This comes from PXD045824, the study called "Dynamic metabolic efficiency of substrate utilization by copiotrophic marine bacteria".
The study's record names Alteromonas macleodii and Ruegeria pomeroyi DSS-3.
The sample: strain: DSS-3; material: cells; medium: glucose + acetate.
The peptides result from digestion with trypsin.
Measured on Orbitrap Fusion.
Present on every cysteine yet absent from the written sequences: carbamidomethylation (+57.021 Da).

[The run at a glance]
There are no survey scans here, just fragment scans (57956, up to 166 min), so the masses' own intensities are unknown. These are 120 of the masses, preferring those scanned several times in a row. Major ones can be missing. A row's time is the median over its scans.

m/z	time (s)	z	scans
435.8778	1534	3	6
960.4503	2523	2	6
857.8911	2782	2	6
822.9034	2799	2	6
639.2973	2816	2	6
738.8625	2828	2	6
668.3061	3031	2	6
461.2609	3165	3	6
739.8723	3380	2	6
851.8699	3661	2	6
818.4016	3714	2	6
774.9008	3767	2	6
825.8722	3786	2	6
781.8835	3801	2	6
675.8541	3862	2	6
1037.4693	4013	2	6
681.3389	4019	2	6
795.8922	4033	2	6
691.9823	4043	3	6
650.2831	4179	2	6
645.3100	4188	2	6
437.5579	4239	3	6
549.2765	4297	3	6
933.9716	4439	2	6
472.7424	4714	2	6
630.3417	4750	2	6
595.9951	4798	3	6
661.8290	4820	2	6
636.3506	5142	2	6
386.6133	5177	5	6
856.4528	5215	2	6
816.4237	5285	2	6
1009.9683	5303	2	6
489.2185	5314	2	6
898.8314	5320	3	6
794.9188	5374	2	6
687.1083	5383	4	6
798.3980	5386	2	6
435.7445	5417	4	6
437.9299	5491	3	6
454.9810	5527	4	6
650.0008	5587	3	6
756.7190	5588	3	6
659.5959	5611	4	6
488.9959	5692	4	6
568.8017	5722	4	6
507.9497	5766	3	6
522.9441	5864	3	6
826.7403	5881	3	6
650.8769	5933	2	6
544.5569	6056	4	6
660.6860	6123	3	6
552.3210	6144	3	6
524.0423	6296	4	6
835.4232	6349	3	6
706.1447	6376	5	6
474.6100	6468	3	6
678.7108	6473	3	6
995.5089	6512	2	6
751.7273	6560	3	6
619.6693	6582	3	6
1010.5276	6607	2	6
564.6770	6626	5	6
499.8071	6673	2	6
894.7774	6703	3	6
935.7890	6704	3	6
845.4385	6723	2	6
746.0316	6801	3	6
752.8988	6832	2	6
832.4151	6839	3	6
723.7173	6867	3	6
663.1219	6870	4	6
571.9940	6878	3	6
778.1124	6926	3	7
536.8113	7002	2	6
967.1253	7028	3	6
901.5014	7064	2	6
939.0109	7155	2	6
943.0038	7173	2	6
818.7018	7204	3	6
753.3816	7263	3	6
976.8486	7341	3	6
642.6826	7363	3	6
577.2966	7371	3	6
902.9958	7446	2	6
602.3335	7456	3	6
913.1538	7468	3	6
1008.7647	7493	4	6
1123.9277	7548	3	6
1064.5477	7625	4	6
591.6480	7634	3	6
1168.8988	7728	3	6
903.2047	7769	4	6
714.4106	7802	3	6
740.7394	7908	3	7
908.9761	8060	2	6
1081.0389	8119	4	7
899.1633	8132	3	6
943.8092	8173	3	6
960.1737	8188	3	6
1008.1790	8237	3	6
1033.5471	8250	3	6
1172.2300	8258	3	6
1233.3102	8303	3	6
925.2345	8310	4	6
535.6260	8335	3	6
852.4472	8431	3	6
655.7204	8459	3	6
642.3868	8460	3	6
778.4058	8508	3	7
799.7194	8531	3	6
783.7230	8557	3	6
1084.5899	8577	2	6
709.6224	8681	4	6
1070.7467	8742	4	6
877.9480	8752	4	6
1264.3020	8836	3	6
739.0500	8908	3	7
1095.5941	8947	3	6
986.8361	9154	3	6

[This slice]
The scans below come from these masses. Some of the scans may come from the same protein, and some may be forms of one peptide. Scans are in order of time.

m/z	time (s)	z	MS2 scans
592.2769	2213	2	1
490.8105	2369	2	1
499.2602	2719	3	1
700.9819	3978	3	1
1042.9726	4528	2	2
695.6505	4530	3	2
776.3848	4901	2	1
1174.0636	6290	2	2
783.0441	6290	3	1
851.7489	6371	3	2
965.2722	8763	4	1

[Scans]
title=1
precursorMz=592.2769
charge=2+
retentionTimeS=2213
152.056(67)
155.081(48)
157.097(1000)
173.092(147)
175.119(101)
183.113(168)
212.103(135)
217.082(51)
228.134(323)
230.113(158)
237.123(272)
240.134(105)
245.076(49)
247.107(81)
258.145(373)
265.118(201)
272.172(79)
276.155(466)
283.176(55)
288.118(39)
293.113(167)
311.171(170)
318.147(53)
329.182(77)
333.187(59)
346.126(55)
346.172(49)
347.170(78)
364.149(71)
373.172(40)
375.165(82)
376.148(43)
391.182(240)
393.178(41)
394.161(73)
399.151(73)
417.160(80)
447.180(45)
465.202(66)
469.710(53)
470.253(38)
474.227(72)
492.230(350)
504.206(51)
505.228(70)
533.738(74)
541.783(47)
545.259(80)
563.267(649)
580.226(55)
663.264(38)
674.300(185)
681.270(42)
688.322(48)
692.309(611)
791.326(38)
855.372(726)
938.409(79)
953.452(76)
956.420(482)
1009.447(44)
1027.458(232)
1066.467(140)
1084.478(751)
Proposed peptide: VGATYEATDEK (99%)
Protein: Sulfur oxidation F protein (soxF, Q5LUQ2)
Fragment matches:
int. AT-H2O 155.081
b2 157.097
int. AT 173.092
int. GAT-H2O 212.103
int. TD 217.082
b3 228.134
int. GAT 230.113
int. TY-CO 237.123
int. DE 245.076
int. TY-H2O 247.107
y2-H2O 258.145
int. TY 265.118
y2 276.155
int. ATD 288.118
int. YE 293.113
b4-H2O 311.171
b4 329.182
int. TDE 346.126
int. YEA 364.149
y3-H2O 373.172
int. TYE-H2O 376.148
y3 391.182
int. GATY 393.178
int. TYE 394.161
int. EATD 417.160
y8-H2O(2+) 469.710
y4 492.230
y9-H2O(2+) 505.228
y10-H2O(2+) 533.738
y5-H2O 545.259
y5 563.267
y6-H2O 674.300
y6 692.309
y7 855.372
y8-H2O 938.409
y8 956.420
y9-H2O 1009.447
y9 1027.458
y10-H2O 1066.467
y10 1084.478

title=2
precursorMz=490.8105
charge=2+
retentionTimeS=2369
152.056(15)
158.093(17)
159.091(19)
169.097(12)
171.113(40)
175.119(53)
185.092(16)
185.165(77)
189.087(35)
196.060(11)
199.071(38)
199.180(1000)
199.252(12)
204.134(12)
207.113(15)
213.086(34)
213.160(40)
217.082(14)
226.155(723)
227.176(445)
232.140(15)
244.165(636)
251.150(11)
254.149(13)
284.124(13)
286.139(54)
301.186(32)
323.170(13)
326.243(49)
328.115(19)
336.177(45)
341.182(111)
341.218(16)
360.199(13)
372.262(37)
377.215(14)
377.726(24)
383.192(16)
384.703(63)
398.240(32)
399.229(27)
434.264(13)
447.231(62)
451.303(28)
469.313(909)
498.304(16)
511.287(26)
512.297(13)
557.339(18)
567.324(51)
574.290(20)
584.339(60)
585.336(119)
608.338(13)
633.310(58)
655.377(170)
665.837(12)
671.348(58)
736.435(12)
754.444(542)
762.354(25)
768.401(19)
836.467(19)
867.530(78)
Proposed peptide: IIVADPKPK (99%)
Protein: Sulfur oxidation F protein (soxF, Q5LUQ2)
Fragment matches:
int. VA 171.113
int. DP-CO 185.092
int. IV-CO 185.165
a2 199.180
int. DP 213.086
int. IV 213.160
y2-H2O 226.155
b2 227.176
y2 244.165
int. ADP 284.124
int. VAD 286.139
b3 326.243
int. DPK 341.182
y3 372.262
y7(2+) 377.726
int. VADP 383.192
y8(2+) 434.264
y4-H2O 451.303
y4 469.313
y5 584.339
y6 655.377
y7-H2O 736.435
y7 754.444
y8 867.530

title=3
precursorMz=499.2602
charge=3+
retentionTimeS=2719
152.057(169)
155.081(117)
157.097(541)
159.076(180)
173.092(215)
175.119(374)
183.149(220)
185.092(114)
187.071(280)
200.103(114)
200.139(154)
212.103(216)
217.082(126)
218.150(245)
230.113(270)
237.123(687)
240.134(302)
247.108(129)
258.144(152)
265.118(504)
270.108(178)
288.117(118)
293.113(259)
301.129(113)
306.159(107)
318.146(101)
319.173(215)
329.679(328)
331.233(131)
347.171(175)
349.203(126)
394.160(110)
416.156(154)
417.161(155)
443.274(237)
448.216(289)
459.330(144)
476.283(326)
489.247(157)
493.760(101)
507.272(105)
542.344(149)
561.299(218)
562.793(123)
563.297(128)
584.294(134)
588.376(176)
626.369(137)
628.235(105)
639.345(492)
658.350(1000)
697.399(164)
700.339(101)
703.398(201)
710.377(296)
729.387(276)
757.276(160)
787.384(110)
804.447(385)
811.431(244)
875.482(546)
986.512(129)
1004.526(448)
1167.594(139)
Compared with scan 1, this peptide measures about 312.22 Da heavier. Shared peaks include that scan's b2. Shifted by that mass: scan 1's y2 to 588.376 (y5 here), y3 to 703.398 (y6 here), y4 to 804.447 (y7 here), y5 to 875.482 (y8 here), y6 to 1004.526 (y9 here).
Proposed peptide: VGATYEATDEKIAK (99%)
Protein: Sulfur oxidation F protein (soxF, Q5LUQ2)
Fragment matches:
b2 157.097
a3 200.139
int. GAT-H2O 212.103
y2 218.150
int. GAT 230.113
int. ATD-H2O 270.108
int. ATD 288.117
y3 331.233
int. TYE 394.160
int. EATD 417.161
y4 459.330
y9-H2O(2+) 493.760
y10(2+) 584.294
y5 588.376
y6 703.398
y7 804.447
y8 875.482
y9-H2O 986.512
y9 1004.526
y10 1167.594
Apparently also in the isolation window: NKVVANAAAPIEGSR, 3+, precursor 499.61. Ions: y1 175.119, y3 319.173, y4 448.216, y5 561.299, y6 658.350, b7 697.399, y7 729.387

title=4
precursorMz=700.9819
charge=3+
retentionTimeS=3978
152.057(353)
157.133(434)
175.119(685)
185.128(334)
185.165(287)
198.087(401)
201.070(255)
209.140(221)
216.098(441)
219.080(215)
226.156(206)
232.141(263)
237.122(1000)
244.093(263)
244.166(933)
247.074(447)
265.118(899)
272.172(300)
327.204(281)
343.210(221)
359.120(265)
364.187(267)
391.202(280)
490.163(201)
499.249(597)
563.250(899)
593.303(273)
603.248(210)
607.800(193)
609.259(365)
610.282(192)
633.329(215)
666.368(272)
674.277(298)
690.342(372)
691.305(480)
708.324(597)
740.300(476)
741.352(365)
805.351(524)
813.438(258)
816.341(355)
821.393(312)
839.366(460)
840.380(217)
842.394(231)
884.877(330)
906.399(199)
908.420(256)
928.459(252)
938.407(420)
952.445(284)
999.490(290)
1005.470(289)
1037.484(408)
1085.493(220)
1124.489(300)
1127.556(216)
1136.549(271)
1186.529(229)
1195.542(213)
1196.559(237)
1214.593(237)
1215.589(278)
Proposed peptide: MDENIHVLGDATNQGDM[Oxidation]PK (99%)
Protein: Sulfur oxidation F protein (soxF, Q5LUQ2)
Fragment matches:
a2 219.080
y2-H2O 226.156
int. GDA 244.093
y2 244.166
b2 247.074
y3-CH4SO 327.204
int. DEN 359.120
y3 391.202
b4 490.163
y5-CH4SO 499.249
y5 563.250
b5 603.248
y6-NH3 674.277
y6 691.305
b6 740.300
y14-NH3(2+) 741.352
y7 805.351
b7 839.366
y8 906.399
b8 952.445
y11-CH4SO 1085.493
b10 1124.489
b11 1195.542
Apparently also in the isolation window: ALSGAADFSVHAPR, 2+, precursor 699.86. Ions: y1 175.119, b2 185.128, y2 272.172, y3 343.210, y6 666.368, y7 813.438, y8 928.459, b12 1127.556, y12 1214.593

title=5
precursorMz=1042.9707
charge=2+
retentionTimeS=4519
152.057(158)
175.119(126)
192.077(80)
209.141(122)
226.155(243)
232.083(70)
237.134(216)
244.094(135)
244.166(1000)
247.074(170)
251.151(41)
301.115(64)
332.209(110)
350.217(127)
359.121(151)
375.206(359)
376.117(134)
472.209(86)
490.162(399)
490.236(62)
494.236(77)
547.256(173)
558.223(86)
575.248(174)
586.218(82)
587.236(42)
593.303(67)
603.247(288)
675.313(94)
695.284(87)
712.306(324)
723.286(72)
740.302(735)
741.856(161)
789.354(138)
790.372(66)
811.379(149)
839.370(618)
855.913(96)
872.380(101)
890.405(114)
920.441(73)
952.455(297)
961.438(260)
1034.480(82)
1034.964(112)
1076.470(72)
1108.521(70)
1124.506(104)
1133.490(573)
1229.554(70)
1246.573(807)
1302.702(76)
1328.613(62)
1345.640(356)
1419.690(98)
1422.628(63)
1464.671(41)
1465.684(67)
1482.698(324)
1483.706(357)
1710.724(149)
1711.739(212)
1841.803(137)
Compared with scan 4, this peptide measures about 16.00 Da lighter. The peaks in common include scan 4's b2, b4, b5, b6, b7, b8, b10 and y2. Moved by the same mass: that scan's y3 to 375.206, y5 to 547.256, y6 to 675.313, y7 to 789.354, y8 to 890.405.
Proposed peptide: MDENIHVLGDATNQGDMPK (99%)
Protein: Sulfur oxidation F protein (soxF, Q5LUQ2)
Fragment matches:
int. HV-CO 209.141
y2-H2O 226.155
int. HV 237.134
int. EN 244.094
y2 244.166
b2 247.074
int. IH 251.151
int. QGD 301.115
int. IHV 350.217
int. DEN 359.121
y3 375.206
b3 376.117
b4 490.162
y4 490.236
int. ENIH 494.236
y5 547.256
a5 575.248
b5-NH3 586.218
b5 603.247
y6 675.313
a6 712.306
b6-NH3 723.286
b6 740.302
y14(2+) 741.856
y7 789.354
a7 811.379
b7 839.370
y8 890.405
b8 952.455
y9 961.438
y10 1076.470
b10 1124.506
y11 1133.490
y12-NH3 1229.554
y12 1246.573
y13-NH3 1328.613
y13 1345.640
y14-H2O 1464.671
y14-NH3 1465.684
y14 1482.698
y14+i 1483.706
b16 1710.724
b16+i 1711.739

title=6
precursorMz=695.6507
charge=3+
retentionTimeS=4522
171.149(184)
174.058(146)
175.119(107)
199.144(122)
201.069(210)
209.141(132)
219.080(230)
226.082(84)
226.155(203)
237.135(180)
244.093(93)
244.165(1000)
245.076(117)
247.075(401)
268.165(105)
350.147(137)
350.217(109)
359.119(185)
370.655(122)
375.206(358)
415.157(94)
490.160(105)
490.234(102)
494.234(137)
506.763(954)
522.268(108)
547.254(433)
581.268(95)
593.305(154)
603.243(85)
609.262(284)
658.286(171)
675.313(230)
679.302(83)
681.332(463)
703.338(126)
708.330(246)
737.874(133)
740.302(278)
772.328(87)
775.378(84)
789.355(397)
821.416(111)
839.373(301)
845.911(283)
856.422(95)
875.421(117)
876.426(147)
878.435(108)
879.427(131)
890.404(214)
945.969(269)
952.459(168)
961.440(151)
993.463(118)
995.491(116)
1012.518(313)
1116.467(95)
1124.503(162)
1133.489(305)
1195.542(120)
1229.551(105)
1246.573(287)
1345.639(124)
The same neutral mass as scan 5, at another charge and at about the same time. The peaks in common include scan 5's y5, y6, y7, y8, y9, y11, y12 and y13.
Proposed peptide: MDENIHVLGDATNQGDMPK (99%)
Protein: Sulfur oxidation F protein (soxF, Q5LUQ2)
Fragment matches:
int. HV-CO 209.141
a2 219.080
int. EN-H2O 226.082
y2-H2O 226.155
int. HV 237.135
int. EN 244.093
y2 244.165
int. DE 245.076
b2 247.075
int. IHV 350.217
int. DEN 359.119
b6(2+) 370.655
y3 375.206
int. NQGD 415.157
b4 490.160
y4 490.234
int. ENIH 494.234
y5 547.254
b5 603.243
y6-NH3 658.286
y6 675.313
b6 740.302
y7-NH3 772.328
y7 789.355
b7 839.373
y8 890.404
b8 952.459
y9 961.440
y11-NH3 1116.467
b10 1124.503
y11 1133.489
b11 1195.542
y12-NH3 1229.551
y12 1246.573
y13 1345.639

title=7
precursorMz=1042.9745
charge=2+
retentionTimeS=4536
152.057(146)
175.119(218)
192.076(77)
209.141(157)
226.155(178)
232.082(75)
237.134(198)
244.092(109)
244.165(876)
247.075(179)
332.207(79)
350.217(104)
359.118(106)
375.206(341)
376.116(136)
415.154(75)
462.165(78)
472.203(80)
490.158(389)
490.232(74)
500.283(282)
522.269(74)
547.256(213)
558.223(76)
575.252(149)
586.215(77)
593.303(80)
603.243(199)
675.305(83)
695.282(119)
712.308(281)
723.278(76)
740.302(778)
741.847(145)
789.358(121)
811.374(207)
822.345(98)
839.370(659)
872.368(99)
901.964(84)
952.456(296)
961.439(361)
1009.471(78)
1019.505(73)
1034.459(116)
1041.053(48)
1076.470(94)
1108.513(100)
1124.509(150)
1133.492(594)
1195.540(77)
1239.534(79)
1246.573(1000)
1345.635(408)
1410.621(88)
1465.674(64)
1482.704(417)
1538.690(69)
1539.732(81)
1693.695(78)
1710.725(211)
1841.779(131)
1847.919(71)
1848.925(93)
Same neutral mass as scan 6, in a different charge state and at about the same time. Shared peaks include that scan's y4, y5, y6, y7, y9, y11, y12 and y13.
Proposed peptide: MDENIHVLGDATNQGDMPK (99%)
Protein: Sulfur oxidation F protein (soxF, Q5LUQ2)
Fragment matches:
int. HV-CO 209.141
y2-H2O 226.155
int. HV 237.134
int. EN 244.092
y2 244.165
b2 247.075
int. IHV 350.217
int. DEN 359.118
y3 375.206
b3 376.116
int. NQGD 415.154
a4 462.165
int. DENI 472.203
b4 490.158
y4 490.232
y5 547.256
a5 575.252
b5-NH3 586.215
b5 603.243
y6 675.305
a6 712.308
b6-NH3 723.278
b6 740.302
y14(2+) 741.847
y7 789.358
a7 811.374
b7-NH3 822.345
b7 839.370
b8 952.456
y9 961.439
b9 1009.471
prec-NH3(2+) 1034.459
y10 1076.470
b10 1124.509
y11 1133.492
b11 1195.540
y12 1246.573
y13 1345.635
b13 1410.621
y14-NH3 1465.674
y14 1482.704
b14 1538.690
b16-NH3 1693.695
b16 1710.725
b17 1841.779

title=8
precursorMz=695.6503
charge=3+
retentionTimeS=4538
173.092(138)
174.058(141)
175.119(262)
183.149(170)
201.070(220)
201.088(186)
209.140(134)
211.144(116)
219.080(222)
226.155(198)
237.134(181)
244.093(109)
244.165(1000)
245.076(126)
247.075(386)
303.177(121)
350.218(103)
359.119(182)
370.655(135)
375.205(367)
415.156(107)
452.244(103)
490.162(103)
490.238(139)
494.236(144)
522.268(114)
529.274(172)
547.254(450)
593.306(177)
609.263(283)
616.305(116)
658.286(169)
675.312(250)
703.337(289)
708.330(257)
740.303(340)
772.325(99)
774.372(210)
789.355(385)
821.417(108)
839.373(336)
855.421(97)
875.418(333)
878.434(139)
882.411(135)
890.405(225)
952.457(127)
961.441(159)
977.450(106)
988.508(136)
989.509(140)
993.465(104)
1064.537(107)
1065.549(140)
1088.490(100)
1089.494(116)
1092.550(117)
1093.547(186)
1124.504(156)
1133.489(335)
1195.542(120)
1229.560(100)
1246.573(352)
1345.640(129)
Same precursor as scan 6 and at about the same time. The peaks in common include that scan's y5, y6, y7, y8, y9, y11, y12 and y13.
Proposed peptide: MDENIHVLGDATNQGDMPK (99%)
Protein: Sulfur oxidation F protein (soxF, Q5LUQ2)
Fragment matches:
int. AT 173.092
int. HV-CO 209.140
a2 219.080
y2-H2O 226.155
int. HV 237.134
int. EN 244.093
y2 244.165
int. DE 245.076
b2 247.075
int. IHV 350.218
int. DEN 359.119
b6(2+) 370.655
y3 375.205
int. NQGD 415.156
b4 490.162
int. ENIH 494.236
y5 547.254
y6-NH3 658.286
y6 675.312
b6 740.303
y7-NH3 772.325
y7 789.355
b7 839.373
y16(2+) 855.421
y8 890.405
b8 952.457
y9 961.441
y18(2+) 977.450
b10 1124.504
y11 1133.489
b11 1195.542
y12 1246.573
y13 1345.640

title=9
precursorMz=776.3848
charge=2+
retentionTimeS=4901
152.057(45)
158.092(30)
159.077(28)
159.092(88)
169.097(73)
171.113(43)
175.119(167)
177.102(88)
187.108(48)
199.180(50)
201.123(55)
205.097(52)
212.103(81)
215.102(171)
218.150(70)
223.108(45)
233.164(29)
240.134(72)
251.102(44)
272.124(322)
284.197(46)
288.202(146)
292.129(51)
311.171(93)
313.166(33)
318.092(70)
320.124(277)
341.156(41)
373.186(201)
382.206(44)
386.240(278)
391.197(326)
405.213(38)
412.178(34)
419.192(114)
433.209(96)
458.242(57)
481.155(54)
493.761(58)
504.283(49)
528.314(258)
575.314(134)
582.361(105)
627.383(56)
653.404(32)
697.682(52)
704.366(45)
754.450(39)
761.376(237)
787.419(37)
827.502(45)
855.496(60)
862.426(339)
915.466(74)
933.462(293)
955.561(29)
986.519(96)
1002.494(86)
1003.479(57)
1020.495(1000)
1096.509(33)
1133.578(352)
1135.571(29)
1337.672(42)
Proposed peptide: VDGFISATGESAELR (99%)
Protein: Sulfur oxidation F protein (soxF, Q5LUQ2)
Fragment matches:
y1-NH3 158.092
int. SA 159.077
y1 175.119
int. GF-CO 177.102
a2 187.108
int. IS 201.123
int. GF 205.097
b2 215.102
b3 272.124
y2 288.202
int. DGF 320.124
a4 391.197
int. GFIS 405.213
b4 419.192
int. DGFI 433.209
y5 575.314
y7 761.376
y8 862.426
y9 933.462
y10 1020.495
y11 1133.578
y13 1337.672
Apparently also in the isolation window: ILGHASHAQAPGWFTTAPVPAAK, 3+, precursor 776.75. Ions: y2 218.150, b3 284.197, y4 386.240, y6 582.361, y8 754.450, b8 787.419, y9 855.496, b10 986.519

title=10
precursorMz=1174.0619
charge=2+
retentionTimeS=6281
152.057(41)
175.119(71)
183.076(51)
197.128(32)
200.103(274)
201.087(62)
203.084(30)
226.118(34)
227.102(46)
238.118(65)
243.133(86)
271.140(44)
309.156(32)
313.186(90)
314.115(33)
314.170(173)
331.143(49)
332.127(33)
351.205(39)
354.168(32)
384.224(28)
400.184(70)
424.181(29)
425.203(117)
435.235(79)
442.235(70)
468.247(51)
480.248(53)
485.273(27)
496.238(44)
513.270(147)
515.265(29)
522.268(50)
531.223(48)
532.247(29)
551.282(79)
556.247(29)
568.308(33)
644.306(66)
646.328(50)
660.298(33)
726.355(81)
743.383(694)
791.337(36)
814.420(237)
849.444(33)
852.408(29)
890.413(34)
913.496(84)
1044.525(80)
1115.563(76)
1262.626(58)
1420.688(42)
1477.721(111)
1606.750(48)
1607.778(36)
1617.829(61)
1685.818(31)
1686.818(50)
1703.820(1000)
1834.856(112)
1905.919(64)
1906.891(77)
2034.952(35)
Proposed peptide: AQIEAMPEGGTFAMVAPPNPYR (99%)
Protein: Sulfur oxidation F protein (soxF, Q5LUQ2)
Fragment matches:
y1 175.119
b2-NH3 183.076
b2 200.103
int. EA 201.087
int. AM 203.084
int. PE 227.102
int. IE 243.133
int. PPN 309.156
b3 313.186
int. EAM-H2O 314.115
int. IEA 314.170
int. EAM 332.127
b4-NH3 425.203
y3 435.235
b4 442.235
a5 485.273
b5-NH3 496.238
b5 513.270
y4-NH3 532.247
b6 644.306
y5 646.328
y6-NH3 726.355
y6 743.383
y7 814.420
y16(2+) 852.408
y8 913.496
y9 1044.525
y10 1115.563
y11 1262.626
y13 1420.688
y14 1477.721
y15 1606.750
y16-H2O 1685.818
y16-H2O+i 1686.818
y16 1703.820
y17 1834.856
y18 1905.919
y19 2034.952

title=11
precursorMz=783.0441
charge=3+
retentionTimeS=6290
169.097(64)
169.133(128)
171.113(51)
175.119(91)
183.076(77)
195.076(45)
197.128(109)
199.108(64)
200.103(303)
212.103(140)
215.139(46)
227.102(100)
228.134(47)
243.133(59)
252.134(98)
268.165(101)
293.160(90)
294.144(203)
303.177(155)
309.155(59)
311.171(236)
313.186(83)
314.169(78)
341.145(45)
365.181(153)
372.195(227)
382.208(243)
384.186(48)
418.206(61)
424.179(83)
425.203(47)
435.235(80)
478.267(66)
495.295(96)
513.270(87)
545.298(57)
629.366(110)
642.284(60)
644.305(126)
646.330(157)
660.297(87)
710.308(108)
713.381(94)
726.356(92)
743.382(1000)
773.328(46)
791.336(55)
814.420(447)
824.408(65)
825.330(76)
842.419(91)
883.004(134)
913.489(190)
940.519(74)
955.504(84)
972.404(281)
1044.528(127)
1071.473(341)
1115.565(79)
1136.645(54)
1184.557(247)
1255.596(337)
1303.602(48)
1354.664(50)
Same neutral mass as scan 10, in a different charge state and at about the same time. Shared peaks include that scan's y1, y3, y5, y6, y7, y8, y9 and y10.
Proposed peptide: AQIEAMPEGGTFAMVAPPNPYR (99%)
Protein: Sulfur oxidation F protein (soxF, Q5LUQ2)
Fragment matches:
y1 175.119
b2-NH3 183.076
b2 200.103
int. VAP 268.165
int. PPN 309.155
b3 313.186
int. IEA 314.169
int. PEGG 341.145
y6(2+) 372.195
y3-NH3 418.206
b4-NH3 425.203
y3 435.235
b5 513.270
b6 644.305
y5 646.330
y6-NH3 726.356
y6 743.382
y7 814.420
y8 913.489
y9 1044.528
y10 1115.565
b13 1303.602

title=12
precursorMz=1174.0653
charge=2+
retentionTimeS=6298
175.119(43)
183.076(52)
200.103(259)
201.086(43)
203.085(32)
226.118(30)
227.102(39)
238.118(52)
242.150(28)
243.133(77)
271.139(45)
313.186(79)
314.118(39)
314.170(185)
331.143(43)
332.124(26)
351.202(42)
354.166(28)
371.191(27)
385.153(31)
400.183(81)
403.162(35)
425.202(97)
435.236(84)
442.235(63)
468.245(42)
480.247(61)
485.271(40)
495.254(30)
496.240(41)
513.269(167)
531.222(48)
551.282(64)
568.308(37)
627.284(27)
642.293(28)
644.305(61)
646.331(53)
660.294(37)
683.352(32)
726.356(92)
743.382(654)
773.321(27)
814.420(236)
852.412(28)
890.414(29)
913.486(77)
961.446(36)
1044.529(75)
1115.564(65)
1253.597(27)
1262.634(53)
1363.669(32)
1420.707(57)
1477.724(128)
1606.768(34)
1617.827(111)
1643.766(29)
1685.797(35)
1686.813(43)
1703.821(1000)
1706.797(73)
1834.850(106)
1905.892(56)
Same neutral mass as scan 11, in a different charge state and at about the same time. Recurring here: scan 11's y1, y3, y5, y6, y7, y8, y9 and y10.
Proposed peptide: AQIEAMPEGGTFAMVAPPNPYR (99%)
Protein: Sulfur oxidation F protein (soxF, Q5LUQ2)
Fragment matches:
y1 175.119
b2-NH3 183.076
b2 200.103
int. EA 201.086
int. AM 203.085
int. PE 227.102
int. QI 242.150
int. IE 243.133
b3 313.186
int. EAM-H2O 314.118
int. IEA 314.170
int. EAM 332.124
int. QIE 371.191
b4-NH3 425.202
y3 435.236
a5 485.271
b5-H2O 495.254
b5-NH3 496.240
b5 513.269
b6-NH3 627.284
b6 644.305
y5 646.331
y6-NH3 726.356
y6 743.382
y7 814.420
y16(2+) 852.412
y8 913.486
y9 1044.529
y10 1115.564
y11 1262.634
y13 1420.707
y14 1477.724
y15 1606.768
y16-H2O 1685.797
y16-H2O+i 1686.813
y16 1703.821
y17 1834.850
y18 1905.892

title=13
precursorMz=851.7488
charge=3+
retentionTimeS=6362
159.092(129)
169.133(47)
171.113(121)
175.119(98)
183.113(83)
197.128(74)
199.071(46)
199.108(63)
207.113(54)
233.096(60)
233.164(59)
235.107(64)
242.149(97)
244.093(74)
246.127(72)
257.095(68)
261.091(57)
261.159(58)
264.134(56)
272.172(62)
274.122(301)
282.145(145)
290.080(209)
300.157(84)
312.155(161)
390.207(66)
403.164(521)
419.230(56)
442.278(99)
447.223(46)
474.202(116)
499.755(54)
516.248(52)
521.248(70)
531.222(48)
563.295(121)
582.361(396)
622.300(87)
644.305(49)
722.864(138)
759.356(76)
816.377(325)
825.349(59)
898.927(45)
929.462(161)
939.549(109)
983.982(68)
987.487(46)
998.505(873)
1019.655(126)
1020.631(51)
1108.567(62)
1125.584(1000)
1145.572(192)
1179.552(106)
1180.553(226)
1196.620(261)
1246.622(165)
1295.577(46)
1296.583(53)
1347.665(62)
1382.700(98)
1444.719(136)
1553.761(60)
Proposed peptide: ICEIAGINEGNWAPVIGHTMQSR (99%)
Protein: Sulfur oxidation F protein (soxF, Q5LUQ2)
Fragment matches:
imm. W 159.092
int. PV-CO 169.133
int. GI 171.113
y1 175.119
int. PV 197.128
int. TM 233.096
int. IAG 242.149
int. NE 244.093
a2 246.127
b2 274.122
int. CE 290.080
y3 390.207
b3 403.164
int. CEIA 474.202
b4 516.248
y4 521.248
y10(2+) 563.295
y5 622.300
b6 644.305
y6 759.356
y7 816.377
y16(2+) 898.927
y8 929.462
y18(2+) 983.982
y10 1125.584
y11 1196.620
y12 1382.700
y14 1553.761

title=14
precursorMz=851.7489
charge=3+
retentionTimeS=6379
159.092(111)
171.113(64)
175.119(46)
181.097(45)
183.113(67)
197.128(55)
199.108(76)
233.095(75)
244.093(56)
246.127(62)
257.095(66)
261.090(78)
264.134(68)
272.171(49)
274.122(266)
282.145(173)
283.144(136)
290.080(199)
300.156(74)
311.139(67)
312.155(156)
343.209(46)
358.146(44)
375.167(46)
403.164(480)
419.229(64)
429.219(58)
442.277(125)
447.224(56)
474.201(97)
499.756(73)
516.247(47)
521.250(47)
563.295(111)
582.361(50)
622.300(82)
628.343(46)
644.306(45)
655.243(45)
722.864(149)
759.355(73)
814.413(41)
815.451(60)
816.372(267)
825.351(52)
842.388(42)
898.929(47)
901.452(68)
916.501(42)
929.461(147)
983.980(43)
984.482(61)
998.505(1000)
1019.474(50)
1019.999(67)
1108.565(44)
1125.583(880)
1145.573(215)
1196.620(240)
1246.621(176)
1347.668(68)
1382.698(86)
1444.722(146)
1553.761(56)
The same precursor as scan 13 and at about the same time. Shared peaks include scan 13's y8, y10, y10(2+), y11, y12, y14, y16(2+) and y18(2+).
Proposed peptide: ICEIAGINEGNWAPVIGHTMQSR (99%)
Protein: Sulfur oxidation F protein (soxF, Q5LUQ2)
Fragment matches:
imm. W 159.092
int. GI 171.113
y1 175.119
int. PV 197.128
int. TM 233.095
int. NE 244.093
a2 246.127
b2 274.122
int. CE 290.080
a3 375.167
b3 403.164
int. CEIA 474.201
b4 516.247
y4 521.250
y10(2+) 563.295
y5 622.300
b6 644.306
y6 759.355
y7 816.372
y16(2+) 898.929
y8 929.461
y18(2+) 983.980
y18(2+)+i 984.482
y10-NH3 1108.565
y10 1125.583
y11 1196.620
y12 1382.698
y14 1553.761

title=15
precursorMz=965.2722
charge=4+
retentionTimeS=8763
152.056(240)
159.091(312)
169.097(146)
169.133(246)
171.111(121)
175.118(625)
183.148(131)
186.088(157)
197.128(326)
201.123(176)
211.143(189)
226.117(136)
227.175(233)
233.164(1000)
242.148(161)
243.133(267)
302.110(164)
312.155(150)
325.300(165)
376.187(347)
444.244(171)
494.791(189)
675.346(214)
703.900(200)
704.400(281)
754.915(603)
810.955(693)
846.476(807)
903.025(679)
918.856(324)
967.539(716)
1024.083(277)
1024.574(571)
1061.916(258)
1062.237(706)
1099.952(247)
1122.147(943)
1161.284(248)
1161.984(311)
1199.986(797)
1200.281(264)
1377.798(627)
Proposed peptide: no reliable match

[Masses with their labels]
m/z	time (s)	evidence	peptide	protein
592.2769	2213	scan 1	VGATYEATDEK	soxF
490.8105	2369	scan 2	IIVADPKPK	soxF
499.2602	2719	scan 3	VGATYEATDEKIAK	soxF
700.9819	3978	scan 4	MDENIHVLGDATNQGDM[Oxidation]PK	soxF
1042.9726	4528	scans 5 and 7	MDENIHVLGDATNQGDMPK	soxF
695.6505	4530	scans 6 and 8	MDENIHVLGDATNQGDMPK	soxF
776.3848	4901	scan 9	VDGFISATGESAELR	soxF
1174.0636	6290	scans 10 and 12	AQIEAMPEGGTFAMVAPPNPYR	soxF
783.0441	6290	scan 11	AQIEAMPEGGTFAMVAPPNPYR	soxF
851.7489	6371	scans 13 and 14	ICEIAGINEGNWAPVIGHTMQSR	soxF
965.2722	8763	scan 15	unlabelled	-

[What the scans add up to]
- Scans 1, 2, 3, 4, 5, 6, 7, 8, 9, 10, 11, 12, 13 and 14: 7 peptides of Sulfur oxidation F protein (soxF, Q5LUQ2). These scans cover residues 168-189, 214-222, 285-326 and 372-400 of its 420 residues.